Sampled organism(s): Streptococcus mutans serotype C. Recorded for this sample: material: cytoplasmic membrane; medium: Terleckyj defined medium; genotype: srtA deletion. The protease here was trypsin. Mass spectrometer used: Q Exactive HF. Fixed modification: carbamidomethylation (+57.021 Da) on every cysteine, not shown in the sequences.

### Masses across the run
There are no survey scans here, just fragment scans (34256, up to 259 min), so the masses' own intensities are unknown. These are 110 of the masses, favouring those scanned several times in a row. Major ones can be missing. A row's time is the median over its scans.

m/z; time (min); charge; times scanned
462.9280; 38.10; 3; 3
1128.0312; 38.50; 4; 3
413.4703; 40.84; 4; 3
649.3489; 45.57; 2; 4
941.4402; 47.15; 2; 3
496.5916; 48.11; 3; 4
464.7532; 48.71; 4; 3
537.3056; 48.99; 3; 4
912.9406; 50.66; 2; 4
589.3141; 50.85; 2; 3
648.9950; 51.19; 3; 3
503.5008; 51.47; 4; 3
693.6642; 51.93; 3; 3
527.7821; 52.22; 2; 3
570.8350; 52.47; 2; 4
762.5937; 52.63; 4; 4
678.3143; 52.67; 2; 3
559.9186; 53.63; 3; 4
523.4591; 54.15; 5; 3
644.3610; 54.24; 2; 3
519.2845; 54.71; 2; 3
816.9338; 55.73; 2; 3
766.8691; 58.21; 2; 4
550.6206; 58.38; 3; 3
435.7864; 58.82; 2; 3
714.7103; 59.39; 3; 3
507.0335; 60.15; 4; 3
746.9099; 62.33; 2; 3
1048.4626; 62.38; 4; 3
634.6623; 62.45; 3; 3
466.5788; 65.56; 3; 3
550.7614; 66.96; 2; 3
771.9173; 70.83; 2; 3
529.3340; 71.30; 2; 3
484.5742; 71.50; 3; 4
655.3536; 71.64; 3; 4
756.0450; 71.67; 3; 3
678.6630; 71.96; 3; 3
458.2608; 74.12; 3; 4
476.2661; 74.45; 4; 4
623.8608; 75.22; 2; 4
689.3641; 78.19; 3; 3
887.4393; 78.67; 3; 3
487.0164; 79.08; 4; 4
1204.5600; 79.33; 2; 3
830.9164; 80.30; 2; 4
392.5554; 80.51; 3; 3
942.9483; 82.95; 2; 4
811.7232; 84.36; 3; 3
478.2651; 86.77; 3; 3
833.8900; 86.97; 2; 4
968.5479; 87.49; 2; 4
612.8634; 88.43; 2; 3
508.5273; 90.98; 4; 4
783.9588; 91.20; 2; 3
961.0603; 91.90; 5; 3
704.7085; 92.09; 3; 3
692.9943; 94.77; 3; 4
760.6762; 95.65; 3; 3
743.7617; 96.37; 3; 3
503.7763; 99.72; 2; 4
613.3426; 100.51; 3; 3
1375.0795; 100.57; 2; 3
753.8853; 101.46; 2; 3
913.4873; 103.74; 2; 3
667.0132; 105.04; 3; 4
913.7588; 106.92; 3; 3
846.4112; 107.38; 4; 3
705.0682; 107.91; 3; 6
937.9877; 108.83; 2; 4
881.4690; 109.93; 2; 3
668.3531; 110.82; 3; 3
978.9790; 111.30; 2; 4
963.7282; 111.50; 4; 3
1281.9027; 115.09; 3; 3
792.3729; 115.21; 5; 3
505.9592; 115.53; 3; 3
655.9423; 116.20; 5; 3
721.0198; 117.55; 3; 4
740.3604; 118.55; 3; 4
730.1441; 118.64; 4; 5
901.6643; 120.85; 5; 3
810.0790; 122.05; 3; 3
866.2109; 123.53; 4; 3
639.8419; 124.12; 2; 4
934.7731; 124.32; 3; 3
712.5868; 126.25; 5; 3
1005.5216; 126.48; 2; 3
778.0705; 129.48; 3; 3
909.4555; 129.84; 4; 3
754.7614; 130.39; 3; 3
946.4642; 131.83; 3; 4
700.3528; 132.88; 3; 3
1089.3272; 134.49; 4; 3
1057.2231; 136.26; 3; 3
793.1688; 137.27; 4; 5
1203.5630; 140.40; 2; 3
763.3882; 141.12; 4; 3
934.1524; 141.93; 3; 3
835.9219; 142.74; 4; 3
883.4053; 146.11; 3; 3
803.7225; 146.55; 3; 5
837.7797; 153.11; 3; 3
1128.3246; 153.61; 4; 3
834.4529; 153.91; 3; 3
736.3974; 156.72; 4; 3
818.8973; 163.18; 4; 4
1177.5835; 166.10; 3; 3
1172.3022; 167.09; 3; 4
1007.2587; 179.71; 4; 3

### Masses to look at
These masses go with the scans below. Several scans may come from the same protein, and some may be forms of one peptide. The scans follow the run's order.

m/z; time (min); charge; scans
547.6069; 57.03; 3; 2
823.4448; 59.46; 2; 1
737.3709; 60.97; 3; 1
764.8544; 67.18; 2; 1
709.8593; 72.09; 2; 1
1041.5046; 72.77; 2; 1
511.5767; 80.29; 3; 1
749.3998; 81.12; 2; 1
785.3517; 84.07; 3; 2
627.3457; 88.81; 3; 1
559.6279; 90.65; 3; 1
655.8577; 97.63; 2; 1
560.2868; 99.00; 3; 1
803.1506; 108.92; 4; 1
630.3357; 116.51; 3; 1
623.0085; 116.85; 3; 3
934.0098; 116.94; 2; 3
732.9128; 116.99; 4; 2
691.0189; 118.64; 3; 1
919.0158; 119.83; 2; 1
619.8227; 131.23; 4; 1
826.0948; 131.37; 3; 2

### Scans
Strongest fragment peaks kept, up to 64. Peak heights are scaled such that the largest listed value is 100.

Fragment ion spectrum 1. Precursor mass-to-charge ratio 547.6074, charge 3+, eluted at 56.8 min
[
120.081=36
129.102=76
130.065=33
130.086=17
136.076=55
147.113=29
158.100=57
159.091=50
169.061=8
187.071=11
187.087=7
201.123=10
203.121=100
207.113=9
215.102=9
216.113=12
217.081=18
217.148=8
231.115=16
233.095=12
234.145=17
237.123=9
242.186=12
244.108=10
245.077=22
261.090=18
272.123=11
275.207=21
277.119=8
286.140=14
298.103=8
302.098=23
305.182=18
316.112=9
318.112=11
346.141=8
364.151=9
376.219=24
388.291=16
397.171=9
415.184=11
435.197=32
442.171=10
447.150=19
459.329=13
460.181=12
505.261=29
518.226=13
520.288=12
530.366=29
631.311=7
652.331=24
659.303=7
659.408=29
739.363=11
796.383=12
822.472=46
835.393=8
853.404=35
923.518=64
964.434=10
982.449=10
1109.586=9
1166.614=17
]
Plausible peptides:
1. MVDEGWTYEAALKK, 0.90
Source protein: Homoserine dehydrogenase (SMU_965, Q8DUG5)
Fragment ions:
147.113 y1+
275.207 y2+
388.291 y3+
459.329 y4+
530.366 y5+
659.408 y6+
822.472 y7+
923.518 y8+
1166.614 y10+
231.115 b2+
346.141 b3+
129.102 y1-H2O+
130.086 y1-NH3+
203.121 a2+
272.123 EAA internal
302.098 DEG internal
364.151 YEA internal
136.076 Imm-Y
159.091 Imm-W
Probably co-isolated: MEGEVLEGGSFEAASK [z=3] - y2+ 234.145, b2+ 261.090, y3+ 305.182, b3+ 318.112, y4+ 376.219, b4+ 447.150, y5+ 505.261, y6+ 652.331, b6+ 659.303, y7+ 739.363, y8+ 796.383, y9+ 853.404, y10+ 982.449

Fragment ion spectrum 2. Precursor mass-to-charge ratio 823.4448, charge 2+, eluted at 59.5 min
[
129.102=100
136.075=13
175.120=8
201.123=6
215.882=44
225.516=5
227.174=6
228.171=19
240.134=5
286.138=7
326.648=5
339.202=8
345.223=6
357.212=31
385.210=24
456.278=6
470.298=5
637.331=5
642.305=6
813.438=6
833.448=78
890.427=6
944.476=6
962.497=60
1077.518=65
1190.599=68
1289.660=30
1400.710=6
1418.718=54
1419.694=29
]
Plausible peptides:
1. VKEVLDEPVYELGR, 0.99
Source protein: Phosphoribosylformylglycinamidine cyclo-ligase (purM, Q8DWL1)
Fragment ions:
175.120 y1+
345.223 y3+
637.331 y5+
833.448 y7+
962.497 y8+
1077.518 y9+
1190.599 y10+
1289.660 y11+
1418.718 y12+
228.171 b2+
357.212 b3+
456.278 b4+
813.438 b7+
944.476 y8-H2O+
1400.710 y12-H2O+
339.202 b3-H2O+
470.298 KEVL internal
136.075 Imm-Y

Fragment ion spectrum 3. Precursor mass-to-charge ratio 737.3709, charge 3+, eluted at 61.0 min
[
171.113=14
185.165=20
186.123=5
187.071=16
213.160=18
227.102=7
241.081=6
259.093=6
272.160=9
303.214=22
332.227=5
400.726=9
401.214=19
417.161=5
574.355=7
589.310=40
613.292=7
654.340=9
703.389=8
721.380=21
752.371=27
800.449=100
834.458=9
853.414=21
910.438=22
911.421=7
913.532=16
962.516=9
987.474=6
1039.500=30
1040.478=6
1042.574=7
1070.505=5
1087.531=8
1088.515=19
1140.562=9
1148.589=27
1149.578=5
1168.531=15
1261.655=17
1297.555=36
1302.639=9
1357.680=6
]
Plausible peptides:
1. RVFADYTGEEELPELEGKK, 0.99
Source protein: Phosphoribosylformylglycinamidine cyclo-ligase (purM, Q8DWL1)
Fragment ions:
332.227 y3+
574.355 y5+
703.389 y6+
800.449 y7+
400.726 y7++
913.532 y8+
1042.574 y9+
1357.680 y12+
589.310 b5+
752.371 b6+
853.414 b7+
910.438 b8+
1039.500 b9+
1168.531 b10+
1297.555 b11+
186.123 GK internal
187.071 AD internal
227.102 PE internal
241.081 EE-H2O internal
259.093 EE internal
417.161 TGEE internal
654.340 PELEGK internal

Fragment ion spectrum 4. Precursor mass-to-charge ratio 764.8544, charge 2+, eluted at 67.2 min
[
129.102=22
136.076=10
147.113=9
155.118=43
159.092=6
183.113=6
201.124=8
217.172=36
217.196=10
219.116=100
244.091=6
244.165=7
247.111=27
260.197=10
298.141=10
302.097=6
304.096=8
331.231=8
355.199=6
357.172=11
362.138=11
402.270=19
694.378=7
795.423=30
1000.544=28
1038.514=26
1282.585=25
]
Plausible peptides:
1. M(ox)VDEGWTYEAALK, 0.99
Source protein: Homoserine dehydrogenase (SMU_965, Q8DUG5)
Fragment ions:
147.113 y1+
260.197 y2+
331.231 y3+
402.270 y4+
694.378 y6+
795.423 y7+
1038.514 y9+
1282.585 y11+
247.111 b2+
362.138 b3+
129.102 y1-H2O+
183.113 b2-CH4SO+
298.141 b3-CH4SO+
219.116 a2+
302.097 DEG internal
136.076 Imm-Y
159.092 Imm-W

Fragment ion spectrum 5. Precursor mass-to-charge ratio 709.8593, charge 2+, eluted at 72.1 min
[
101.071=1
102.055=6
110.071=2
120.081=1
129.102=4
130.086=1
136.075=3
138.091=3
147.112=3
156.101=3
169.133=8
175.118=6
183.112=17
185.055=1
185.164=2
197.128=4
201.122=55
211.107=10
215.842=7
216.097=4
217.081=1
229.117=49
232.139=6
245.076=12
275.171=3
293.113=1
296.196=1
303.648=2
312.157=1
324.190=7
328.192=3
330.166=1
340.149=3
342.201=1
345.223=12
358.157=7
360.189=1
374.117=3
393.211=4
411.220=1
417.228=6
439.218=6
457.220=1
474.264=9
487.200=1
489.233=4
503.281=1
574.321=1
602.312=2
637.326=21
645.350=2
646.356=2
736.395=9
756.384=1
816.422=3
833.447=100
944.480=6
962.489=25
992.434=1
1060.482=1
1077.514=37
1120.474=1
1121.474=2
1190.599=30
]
Against scan 2, the neutral mass is about 227.17 Da lighter. Shared peaks include scan 2's y1+, y3+, y5+, y7+, y8+, y9+ and y10+.
Plausible peptides:
1. EVLDEPVYELGR, 0.99
Source protein: Phosphoribosylformylglycinamidine cyclo-ligase (purM, Q8DWL1)
Fragment ions:
175.118 y1+
232.139 y2+
345.223 y3+
474.264 y4+
637.326 y5+
736.395 y6+
833.447 y7+
417.228 y7++
962.489 y8+
1077.514 y9+
1190.599 y10+
229.117 b2+
342.201 b3+
328.192 y3-NH3+
360.189 y6-NH3++
816.422 y7-NH3+
944.480 y8-H2O+
1060.482 y9-NH3+
211.107 b2-H2O+
324.190 b3-H2O+
439.218 b4-H2O+
102.055 a1+
201.122 a2+
169.133 PV-CO internal
197.128 PV internal
217.081 DE-CO internal
245.076 DE internal
293.113 YE internal
340.149 LDE-H2O internal
358.157 LDE internal
489.233 EPVY internal
602.312 PVYEL internal
136.075 Imm-Y

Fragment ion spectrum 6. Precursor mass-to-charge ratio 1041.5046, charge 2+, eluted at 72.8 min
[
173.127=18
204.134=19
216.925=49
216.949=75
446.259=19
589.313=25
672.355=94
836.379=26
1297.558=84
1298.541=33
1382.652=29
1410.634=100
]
Against scan 3, the neutral mass is about 128.10 Da lighter. Recurring here: that scan's b5+ and b11+. Moved by the same mass: scan 3's y3+ to 204.134 (y2+ here), y5+ to 446.259 (y4+ here), y7+ to 672.355 (y6+ here).
Plausible peptides:
1. RVFADYTGEEELPELEGK, 0.90
Source protein: Phosphoribosylformylglycinamidine cyclo-ligase (purM, Q8DWL1)
Fragment ions:
204.134 y2+
446.259 y4+
672.355 y6+
589.313 b5+
1297.558 b11+
1410.634 b12+
836.379 b7-NH3+
1382.652 a12+

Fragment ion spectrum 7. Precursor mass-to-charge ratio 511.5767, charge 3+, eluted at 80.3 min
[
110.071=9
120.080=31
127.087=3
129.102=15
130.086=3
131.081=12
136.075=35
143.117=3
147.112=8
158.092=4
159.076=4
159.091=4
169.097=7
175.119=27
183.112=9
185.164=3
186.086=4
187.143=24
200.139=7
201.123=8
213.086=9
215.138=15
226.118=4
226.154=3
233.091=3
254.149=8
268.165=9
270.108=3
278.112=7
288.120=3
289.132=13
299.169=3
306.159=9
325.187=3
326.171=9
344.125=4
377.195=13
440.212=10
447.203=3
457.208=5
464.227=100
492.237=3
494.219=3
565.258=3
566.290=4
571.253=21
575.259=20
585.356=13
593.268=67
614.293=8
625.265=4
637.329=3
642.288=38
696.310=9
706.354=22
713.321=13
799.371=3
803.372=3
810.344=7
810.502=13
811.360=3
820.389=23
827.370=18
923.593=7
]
Plausible peptides:
1. MPDLNAANLESAMR, 0.99
Source protein: Large ribosomal subunit protein uL11 (rplK, Q8DSX9)
Fragment ions:
175.119 y1+
306.159 y2+
377.195 y3+
464.227 y4+
593.268 y5+
706.354 y6+
820.389 y7+
344.125 b3+
457.208 b4+
571.253 b5+
642.288 b6+
713.321 b7+
827.370 b8+
158.092 y1-NH3+
289.132 y2-NH3+
447.203 y4-NH3+
575.259 y5-H2O+
803.372 y7-NH3+
625.265 b6-NH3+
810.344 b8-NH3+
614.293 a6+
799.371 a8+
131.081 SA-CO internal
159.076 SA internal
186.086 NA internal
213.086 PD internal
270.108 ESA-H2O internal
288.120 ESA internal
299.169 LNA internal
326.171 PDL internal
440.212 PDLN internal

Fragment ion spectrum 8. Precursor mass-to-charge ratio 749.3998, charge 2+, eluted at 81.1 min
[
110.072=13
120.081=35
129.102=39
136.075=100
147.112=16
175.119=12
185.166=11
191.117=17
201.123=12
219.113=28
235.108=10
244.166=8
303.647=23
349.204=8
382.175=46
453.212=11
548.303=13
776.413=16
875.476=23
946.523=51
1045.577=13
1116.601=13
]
Plausible peptides:
1. AFYAVAVDLAQTTK, 0.99
Source protein: DUF4947 domain-containing protein (IGS65_007105, A0AAX1K200)
Fragment ions:
147.112 y1+
349.204 y3+
548.303 y5+
776.413 y7+
875.476 y8+
946.523 y9+
1045.577 y10+
219.113 b2+
382.175 b3+
453.212 b4+
129.102 y1-H2O+
191.117 a2+
235.108 YA internal
120.081 Imm-F
136.075 Imm-Y

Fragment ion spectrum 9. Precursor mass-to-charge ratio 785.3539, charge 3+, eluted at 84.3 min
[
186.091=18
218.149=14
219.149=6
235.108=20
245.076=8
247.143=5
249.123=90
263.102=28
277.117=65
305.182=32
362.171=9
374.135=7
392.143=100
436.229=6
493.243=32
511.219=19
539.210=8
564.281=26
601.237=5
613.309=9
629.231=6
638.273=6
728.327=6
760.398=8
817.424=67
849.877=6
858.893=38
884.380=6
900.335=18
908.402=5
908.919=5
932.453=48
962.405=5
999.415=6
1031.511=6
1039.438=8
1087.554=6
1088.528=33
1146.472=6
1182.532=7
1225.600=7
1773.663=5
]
Plausible peptides: unknown

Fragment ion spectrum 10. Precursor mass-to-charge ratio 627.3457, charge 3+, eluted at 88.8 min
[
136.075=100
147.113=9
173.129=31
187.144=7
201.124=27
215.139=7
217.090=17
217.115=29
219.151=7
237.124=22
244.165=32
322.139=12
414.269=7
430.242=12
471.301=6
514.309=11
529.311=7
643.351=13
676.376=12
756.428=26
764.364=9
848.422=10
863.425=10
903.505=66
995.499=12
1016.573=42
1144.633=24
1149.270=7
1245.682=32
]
Plausible peptides:
1. VTYGTLTQLFLENRPK, 0.99
Source protein: Glycerol dehydrogenase (gldA, Q8DVJ3)
Fragment ions:
147.113 y1+
244.165 y2+
514.309 y4+
643.351 y5+
756.428 y6+
903.505 y7+
1016.573 y8+
1144.633 y9+
1245.682 y10+
201.124 b2+
173.129 a2+
187.144 TL-CO internal
215.139 TL internal
322.139 TYG internal
136.075 Imm-Y

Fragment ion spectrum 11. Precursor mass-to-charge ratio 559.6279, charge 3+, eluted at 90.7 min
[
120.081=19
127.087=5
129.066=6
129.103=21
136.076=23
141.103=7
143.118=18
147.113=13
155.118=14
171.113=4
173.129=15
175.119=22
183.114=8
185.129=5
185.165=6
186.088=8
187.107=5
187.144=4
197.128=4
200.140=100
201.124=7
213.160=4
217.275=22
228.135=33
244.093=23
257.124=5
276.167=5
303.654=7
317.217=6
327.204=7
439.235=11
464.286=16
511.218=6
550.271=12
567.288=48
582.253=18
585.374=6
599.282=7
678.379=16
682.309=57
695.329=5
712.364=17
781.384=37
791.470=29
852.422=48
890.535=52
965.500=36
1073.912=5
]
Plausible peptides:
1. AGDVANALLAVDQYTR, 0.90
Source protein: Glycerol dehydrogenase (gldA, Q8DVJ3)
Fragment ions:
175.119 y1+
276.167 y2+
439.235 y3+
567.288 y4+
781.384 y6+
852.422 y7+
965.500 y8+
129.066 b2+
244.093 b3+
599.282 b7+
712.364 b8+
511.218 b6-NH3+
582.253 b7-NH3+
143.118 VA-CO internal
171.113 VA internal
185.129 AL internal
186.088 AN internal
257.124 ANA internal
136.076 Imm-Y
Probably co-isolated: NIVLVDFGLK [z=2] - y1+ 147.113, b2+ 228.135, y3+ 317.217, b3+ 327.204, y4+ 464.286, y6+ 678.379, y7+ 791.470, y8+ 890.535

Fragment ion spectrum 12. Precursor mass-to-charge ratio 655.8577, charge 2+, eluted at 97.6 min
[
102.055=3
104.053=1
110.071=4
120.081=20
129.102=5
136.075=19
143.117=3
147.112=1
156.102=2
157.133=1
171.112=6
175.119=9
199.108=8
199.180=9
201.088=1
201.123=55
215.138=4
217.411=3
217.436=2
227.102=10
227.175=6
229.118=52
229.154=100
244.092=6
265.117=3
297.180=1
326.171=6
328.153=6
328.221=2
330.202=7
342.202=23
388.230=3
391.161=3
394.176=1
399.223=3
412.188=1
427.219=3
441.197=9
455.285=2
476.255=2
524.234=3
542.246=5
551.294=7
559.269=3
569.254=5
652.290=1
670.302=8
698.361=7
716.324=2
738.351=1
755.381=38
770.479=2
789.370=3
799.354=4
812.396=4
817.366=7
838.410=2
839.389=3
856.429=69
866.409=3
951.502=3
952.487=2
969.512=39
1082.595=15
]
Plausible peptides:
1. DILLTGFYNVR, 0.99
Source protein: CHAP domain-containing protein (IGS65_003310, A0AAX1K431)
Fragment ions:
175.119 y1+
388.230 y3+
551.294 y4+
698.361 y5+
755.381 y6+
856.429 y7+
969.512 y8+
1082.595 y9+
229.118 b2+
342.202 b3+
455.285 b4+
738.351 y6-NH3+
951.502 y8-H2O+
952.487 y8-NH3+
476.255 y8-H2O++
201.123 a2+
199.180 IL-CO internal
215.138 LT internal
227.175 IL internal
328.221 LLT internal
120.081 Imm-F
136.075 Imm-Y

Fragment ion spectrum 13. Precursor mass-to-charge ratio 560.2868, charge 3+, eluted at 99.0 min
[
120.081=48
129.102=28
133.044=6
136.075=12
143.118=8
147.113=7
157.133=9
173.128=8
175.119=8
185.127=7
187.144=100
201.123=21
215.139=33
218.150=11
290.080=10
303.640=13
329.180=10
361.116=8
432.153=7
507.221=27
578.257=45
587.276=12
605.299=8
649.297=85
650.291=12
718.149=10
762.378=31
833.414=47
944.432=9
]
Plausible peptides:
1. TLFADGLQALAACEAK, 0.99
Source protein: Glycerol dehydrogenase (gldA, Q8DVJ3)
Fragment ions:
147.113 y1+
218.150 y2+
507.221 y4+
578.257 y5+
649.297 y6+
762.378 y7+
833.414 y8+
215.139 b2+
605.299 b6+
129.102 y1-H2O+
201.123 y2-NH3+
329.180 y3-H2O+
587.276 b6-H2O+
187.144 a2+
157.133 AL-CO internal
185.127 AL internal
290.080 CE internal
361.116 ACE internal
432.153 AACE internal
120.081 Imm-F
133.044 Imm-C(cam)

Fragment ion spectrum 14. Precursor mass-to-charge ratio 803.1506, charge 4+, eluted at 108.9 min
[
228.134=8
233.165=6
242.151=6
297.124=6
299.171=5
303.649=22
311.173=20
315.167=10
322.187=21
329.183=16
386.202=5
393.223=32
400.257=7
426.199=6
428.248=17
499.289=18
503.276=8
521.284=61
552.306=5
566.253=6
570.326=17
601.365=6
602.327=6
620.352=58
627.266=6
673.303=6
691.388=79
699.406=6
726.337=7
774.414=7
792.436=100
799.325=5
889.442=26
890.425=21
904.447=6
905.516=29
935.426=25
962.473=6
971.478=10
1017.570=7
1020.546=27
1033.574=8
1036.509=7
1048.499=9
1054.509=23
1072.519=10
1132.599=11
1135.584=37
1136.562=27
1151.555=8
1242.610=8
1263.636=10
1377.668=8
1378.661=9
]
Plausible peptides:
1. LSQVAADTGQTVAFLNSENQDDLTAVQAFR, 0.99
Source protein: Conjugal transfer protein TraF (traF, A0AAX1K2F8)
Fragment ions:
322.187 y2+
393.223 y3+
521.284 y4+
620.352 y5+
691.388 y6+
792.436 y7+
905.516 y8+
1020.546 y9+
1135.584 y10+
1263.636 y11+
1377.668 y12+
329.183 b3+
428.248 b4+
499.289 b5+
570.326 b6+
971.478 b10+
1072.519 b11+
1242.610 b13+
774.414 y7-H2O+
311.173 b3-H2O+
552.306 b6-H2O+
1054.509 b11-H2O+
400.257 a4+
228.134 QV internal
242.151 VAA internal
299.171 QVA internal
315.167 SQV internal
386.202 SQVA internal
1378.661 y12+ isotope

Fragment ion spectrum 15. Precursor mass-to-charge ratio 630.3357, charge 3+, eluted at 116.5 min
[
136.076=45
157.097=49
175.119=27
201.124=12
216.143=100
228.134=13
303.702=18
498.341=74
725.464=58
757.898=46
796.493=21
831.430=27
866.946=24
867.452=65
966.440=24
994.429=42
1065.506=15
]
Plausible peptides:
1. GVAFYYEAAVAGGIPILR with a sodium ion in place of a proton (+21.982 Da) (unlocalised), 0.40
Source protein: Homoserine dehydrogenase (SMU_965, Q8DUG5), if the peptide is right
Fragment ions:
175.119 y1+
498.341 y4+
725.464 y7+
796.493 y8+
757.898 y14++
831.430 y15++
866.946 y16++
157.097 b2+
228.134 b3+
994.429 b9+
136.076 Imm-Y

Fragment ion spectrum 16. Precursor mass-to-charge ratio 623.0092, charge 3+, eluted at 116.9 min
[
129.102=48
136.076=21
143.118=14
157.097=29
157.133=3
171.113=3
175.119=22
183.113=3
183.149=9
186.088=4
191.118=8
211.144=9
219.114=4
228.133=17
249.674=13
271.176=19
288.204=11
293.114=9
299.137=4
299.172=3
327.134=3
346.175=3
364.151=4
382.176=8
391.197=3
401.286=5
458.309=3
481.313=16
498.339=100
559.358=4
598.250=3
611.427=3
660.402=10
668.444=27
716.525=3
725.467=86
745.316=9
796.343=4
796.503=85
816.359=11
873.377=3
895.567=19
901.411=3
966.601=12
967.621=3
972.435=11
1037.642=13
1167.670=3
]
Plausible peptides:
1. GVAFYYEAAVAGGIPILR, 0.99
Source protein: Homoserine dehydrogenase (SMU_965, Q8DUG5)
Fragment ions:
175.119 y1+
288.204 y2+
401.286 y3+
498.339 y4+
249.674 y4++
611.427 y5+
668.444 y6+
725.467 y7+
796.503 y8+
895.567 y9+
966.601 y10+
1037.642 y11+
157.097 b2+
228.133 b3+
901.411 b8+
972.435 b9+
271.176 y2-NH3+
481.313 y4-NH3+
129.102 a2+
143.118 VA-CO internal
171.113 VA internal
183.149 IP-CO internal
186.088 AGG internal
191.118 AF-CO internal
211.144 IP internal
219.114 AF internal
293.114 YE internal
299.137 YY-CO internal
299.172 AVAG internal
327.134 YY internal
364.151 YEA internal
382.176 AFY internal
136.076 Imm-Y

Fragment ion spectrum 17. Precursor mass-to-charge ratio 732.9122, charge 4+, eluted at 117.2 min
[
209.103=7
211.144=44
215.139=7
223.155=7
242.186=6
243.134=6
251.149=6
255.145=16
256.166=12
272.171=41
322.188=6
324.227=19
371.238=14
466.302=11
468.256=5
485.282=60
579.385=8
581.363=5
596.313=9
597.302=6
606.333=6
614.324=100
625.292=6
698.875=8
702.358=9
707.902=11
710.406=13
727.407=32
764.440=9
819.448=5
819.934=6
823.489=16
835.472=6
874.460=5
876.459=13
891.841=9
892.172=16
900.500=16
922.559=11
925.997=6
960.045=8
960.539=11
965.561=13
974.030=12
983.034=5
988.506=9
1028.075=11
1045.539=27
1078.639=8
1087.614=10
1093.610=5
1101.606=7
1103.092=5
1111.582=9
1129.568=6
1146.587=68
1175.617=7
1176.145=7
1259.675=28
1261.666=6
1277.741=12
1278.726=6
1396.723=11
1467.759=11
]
Plausible peptides:
1. AALPLIKEELVNGIAHITGGGFIENVPR, 0.99
Source protein: Phosphoribosylformylglycinamidine cyclo-ligase (purM, Q8DWL1)
Fragment ions:
272.171 y2+
371.238 y3+
485.282 y4+
614.324 y5+
727.407 y6+
988.506 y9+
1045.539 y10+
1146.587 y11+
1259.675 y12+
1396.723 y13+
698.875 y13++
1467.759 y14+
819.448 y16++
876.459 y17++
925.997 y18++
1111.582 y21++
1175.617 y22++
891.841 y25+++
256.166 b3+
466.302 b5+
579.385 b6+
965.561 b9+
1078.639 b10+
835.472 b16++
1028.075 b21++
1101.606 b22++
255.145 y2-NH3+
468.256 y4-NH3+
596.313 y5-H2O+
597.302 y5-NH3+
1129.568 y11-NH3+
974.030 y19-NH3++
209.103 AH internal
211.144 LP internal
215.139 IT internal
223.155 HI-CO internal
242.186 IK internal
243.134 EL internal
251.149 HI internal
322.188 IAH internal
324.227 LPL internal
581.363 PLIKE internal
710.406 PLIKEE internal
892.172 y25+++ isotope

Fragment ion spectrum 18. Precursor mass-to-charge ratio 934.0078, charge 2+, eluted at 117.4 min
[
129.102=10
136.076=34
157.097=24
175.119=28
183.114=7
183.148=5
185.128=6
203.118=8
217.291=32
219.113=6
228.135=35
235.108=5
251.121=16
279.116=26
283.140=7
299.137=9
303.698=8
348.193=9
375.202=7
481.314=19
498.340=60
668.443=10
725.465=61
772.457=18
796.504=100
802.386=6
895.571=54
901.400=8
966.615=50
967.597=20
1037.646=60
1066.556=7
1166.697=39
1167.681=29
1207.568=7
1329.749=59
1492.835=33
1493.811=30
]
Same neutral mass as scan 16, at another charge. Recurring here: that scan's y1+, y4+, y6+, y7+, y8+, y9+, y10+ and y11+.
Plausible peptides:
1. GVAFYYEAAVAGGIPILR, 0.99
Source protein: Homoserine dehydrogenase (SMU_965, Q8DUG5)
Fragment ions:
175.119 y1+
498.340 y4+
668.443 y6+
725.465 y7+
796.504 y8+
895.571 y9+
966.615 y10+
1037.646 y11+
1166.697 y12+
1329.749 y13+
157.097 b2+
228.135 b3+
375.202 b4+
901.400 b8+
481.314 y4-NH3+
129.102 a2+
219.113 AF internal
136.076 Imm-Y

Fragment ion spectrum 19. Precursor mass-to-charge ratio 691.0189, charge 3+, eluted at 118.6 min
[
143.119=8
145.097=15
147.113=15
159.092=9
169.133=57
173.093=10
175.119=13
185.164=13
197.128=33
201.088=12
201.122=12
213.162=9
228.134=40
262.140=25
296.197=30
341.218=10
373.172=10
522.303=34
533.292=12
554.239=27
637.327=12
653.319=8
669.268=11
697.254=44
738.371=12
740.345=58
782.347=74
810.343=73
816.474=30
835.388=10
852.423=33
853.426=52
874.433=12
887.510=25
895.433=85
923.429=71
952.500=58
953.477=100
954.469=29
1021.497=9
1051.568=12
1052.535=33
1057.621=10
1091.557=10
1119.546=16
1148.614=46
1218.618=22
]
Plausible peptides:
1. TADQAGMIIPVVISVYEDK, carrying a sodium ion in place of a proton (+21.982 Da) at an undetermined site, 0.90
Source protein: Large ribosomal subunit protein uL11 (rplK, Q8DSX9)
Fragment ions:
147.113 y1+
262.140 y2+
554.239 y4+
653.319 y5+
740.345 y6+
853.426 y7+
952.500 y8+
1051.568 y9+
1148.614 y10+
173.093 b2+
697.254 b7+
810.343 b8+
923.429 b9+
1119.546 b11+
1218.618 b12+
373.172 y3-H2O+
145.097 a2+
669.268 a7+
782.347 a8+
895.433 a9+
1091.557 a11+
169.133 PV-CO internal
185.164 VI-CO internal
197.128 PV internal
201.122 IS internal
213.162 VI internal
296.197 PVV internal

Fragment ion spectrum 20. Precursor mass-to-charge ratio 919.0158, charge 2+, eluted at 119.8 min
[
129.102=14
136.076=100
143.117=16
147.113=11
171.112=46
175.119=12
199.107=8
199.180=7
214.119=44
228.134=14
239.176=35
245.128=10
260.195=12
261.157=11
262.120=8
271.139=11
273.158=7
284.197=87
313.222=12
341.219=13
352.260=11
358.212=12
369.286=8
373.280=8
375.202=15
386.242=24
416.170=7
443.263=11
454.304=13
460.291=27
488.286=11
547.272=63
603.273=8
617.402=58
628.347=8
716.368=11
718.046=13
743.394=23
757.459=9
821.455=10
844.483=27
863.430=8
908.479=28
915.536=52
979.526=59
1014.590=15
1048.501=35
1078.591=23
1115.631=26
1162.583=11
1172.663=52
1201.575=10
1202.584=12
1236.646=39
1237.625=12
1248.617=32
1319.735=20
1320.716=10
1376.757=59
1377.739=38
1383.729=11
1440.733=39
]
Plausible peptides:
1. IGLLGFGTVASGM(ox)PFLLK, 0.99
Source protein: Homoserine dehydrogenase (SMU_965, Q8DUG5)
Fragment ions:
147.113 y1+
260.195 y2+
373.280 y3+
617.402 y5+
821.455 y7+
908.479 y8+
979.526 y9+
1078.591 y10+
1236.646 y12+
1383.729 y13+
1440.733 y14+
171.112 b2+
284.197 b3+
454.304 b5+
129.102 y1-H2O+
757.459 y7-CH4SO+
1014.590 y10-CH4SO+
1172.663 y12-CH4SO+
1319.735 y13-CH4SO+
1376.757 y14-CH4SO+
143.117 a2+
262.120 GFG internal
341.219 GLLG internal
358.212 PFL internal
375.202 LGFG internal

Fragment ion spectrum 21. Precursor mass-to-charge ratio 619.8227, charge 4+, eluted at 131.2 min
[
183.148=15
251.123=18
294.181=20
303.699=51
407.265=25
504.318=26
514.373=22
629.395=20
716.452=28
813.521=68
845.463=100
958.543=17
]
Plausible peptides:
1. MFGDDLAAEIEEDKVPVLPIFK, 0.60
Source protein: Phosphoribosylformylglycinamidine cyclo-ligase (purM, Q8DWL1), if the peptide is right
Fragment ions:
294.181 y2+
407.265 y3+
504.318 y4+
813.521 y7+
251.123 a2+

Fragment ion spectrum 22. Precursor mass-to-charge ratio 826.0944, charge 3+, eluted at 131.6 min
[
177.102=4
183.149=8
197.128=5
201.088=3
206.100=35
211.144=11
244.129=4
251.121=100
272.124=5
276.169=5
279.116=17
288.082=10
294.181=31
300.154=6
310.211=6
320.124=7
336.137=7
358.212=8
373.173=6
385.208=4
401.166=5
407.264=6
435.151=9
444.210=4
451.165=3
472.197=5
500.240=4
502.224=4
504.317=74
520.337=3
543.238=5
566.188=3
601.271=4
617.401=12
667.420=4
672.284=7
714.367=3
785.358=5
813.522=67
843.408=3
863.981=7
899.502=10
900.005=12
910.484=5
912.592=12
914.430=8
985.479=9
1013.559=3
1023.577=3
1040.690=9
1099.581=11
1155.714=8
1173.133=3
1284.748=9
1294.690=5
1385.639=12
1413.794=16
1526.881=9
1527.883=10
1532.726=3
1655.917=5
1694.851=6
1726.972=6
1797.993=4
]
Plausible peptides:
1. MFGDDLAAEIEEDKVPVLPIFK, 0.99
Source protein: Phosphoribosylformylglycinamidine cyclo-ligase (purM, Q8DWL1)
Fragment ions:
294.181 y2+
407.264 y3+
504.317 y4+
617.401 y5+
813.522 y7+
912.592 y8+
1040.690 y9+
1155.714 y10+
1284.748 y11+
1413.794 y12+
1526.881 y13+
1655.917 y14+
1726.972 y15+
863.981 y15++
1797.993 y16+
899.502 y16++
1013.559 y18++
1099.581 y20++
279.116 b2+
336.137 b3+
451.165 b4+
566.188 b5+
276.169 y2-H2O+
251.121 a2+
183.149 LP-CO internal
197.128 VP internal
201.088 AE internal
211.144 LP internal
244.129 DK internal
272.124 AAE internal
288.082 GDD internal
300.154 DLA internal
310.211 PVL internal
320.124 FGD internal
358.212 PIF internal
373.173 EDK internal
385.208 LAAE internal
401.166 GDDL internal
435.151 FGDD internal
667.420 PVLPIF internal
900.005 y16++ isotope
1527.883 y13+ isotope

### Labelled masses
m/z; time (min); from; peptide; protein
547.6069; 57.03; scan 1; MVDEGWTYEAALKK; Homoserine dehydrogenase (Q8DUG5)
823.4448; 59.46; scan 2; VKEVLDEPVYELGR; purM
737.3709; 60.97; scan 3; RVFADYTGEEELPELEGKK; purM
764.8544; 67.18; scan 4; M(ox)VDEGWTYEAALK; Homoserine dehydrogenase (Q8DUG5)
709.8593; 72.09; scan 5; EVLDEPVYELGR; purM
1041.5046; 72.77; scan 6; RVFADYTGEEELPELEGK; purM
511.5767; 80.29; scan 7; MPDLNAANLESAMR; rplK
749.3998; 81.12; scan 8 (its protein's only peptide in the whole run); AFYAVAVDLAQTTK; DUF4947 domain-containing protein (A0AAX1K200) (rests on one peptide)
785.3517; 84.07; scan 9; unknown; -
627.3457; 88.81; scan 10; VTYGTLTQLFLENRPK; gldA
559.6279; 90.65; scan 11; AGDVANALLAVDQYTR; gldA
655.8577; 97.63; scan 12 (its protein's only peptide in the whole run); DILLTGFYNVR; CHAP domain-containing protein (A0AAX1K431) (rests on one peptide)
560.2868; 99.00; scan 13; TLFADGLQALAACEAK; gldA
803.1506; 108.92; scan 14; LSQVAADTGQTVAFLNSENQDDLTAVQAFR; traF
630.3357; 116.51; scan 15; GVAFYYEAAVAGGIPILR, carrying a sodium ion in place of a proton (+21.982 Da) at an undetermined site (only a guess); Homoserine dehydrogenase (Q8DUG5), if the peptide is right
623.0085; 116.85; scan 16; GVAFYYEAAVAGGIPILR; Homoserine dehydrogenase (Q8DUG5)
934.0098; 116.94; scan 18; GVAFYYEAAVAGGIPILR; Homoserine dehydrogenase (Q8DUG5)
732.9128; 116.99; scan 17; AALPLIKEELVNGIAHITGGGFIENVPR; purM
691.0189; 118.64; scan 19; TADQAGMIIPVVISVYEDK with a sodium ion in place of a proton (+21.982 Da) (unlocalised); rplK
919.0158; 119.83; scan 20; IGLLGFGTVASGM(ox)PFLLK; Homoserine dehydrogenase (Q8DUG5)
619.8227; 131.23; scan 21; MFGDDLAAEIEEDKVPVLPIFK (uncertain); purM, if the peptide is right
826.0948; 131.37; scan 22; MFGDDLAAEIEEDKVPVLPIFK; purM

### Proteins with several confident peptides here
- Scans 1, 4, 16, 18 and 20: 4 peptides of Homoserine dehydrogenase (SMU_965, Q8DUG5). These scans cover residues 5-22, 124-141 and 170-183 of its 428 residues. Scan 15 may belong here too.
- Scans 2, 3, 5, 6, 17 and 22: 6 peptides of Phosphoribosylformylglycinamidine cyclo-ligase (purM, Q8DWL1). These scans cover residues 198-216, 231-280 and 315-328 of its 340 residues. Scan 21 may belong here too.
- Scans 7 and 19: 2 peptides of Large ribosomal subunit protein uL11 (rplK, Q8DSX9). These scans cover residues 46-64 and 113-126 of its 141 residues.
- Scans 10, 11 and 13: 3 peptides of Glycerol dehydrogenase (gldA, Q8DVJ3). These scans cover residues 209-224, 276-291 and 346-361 of its 364 residues.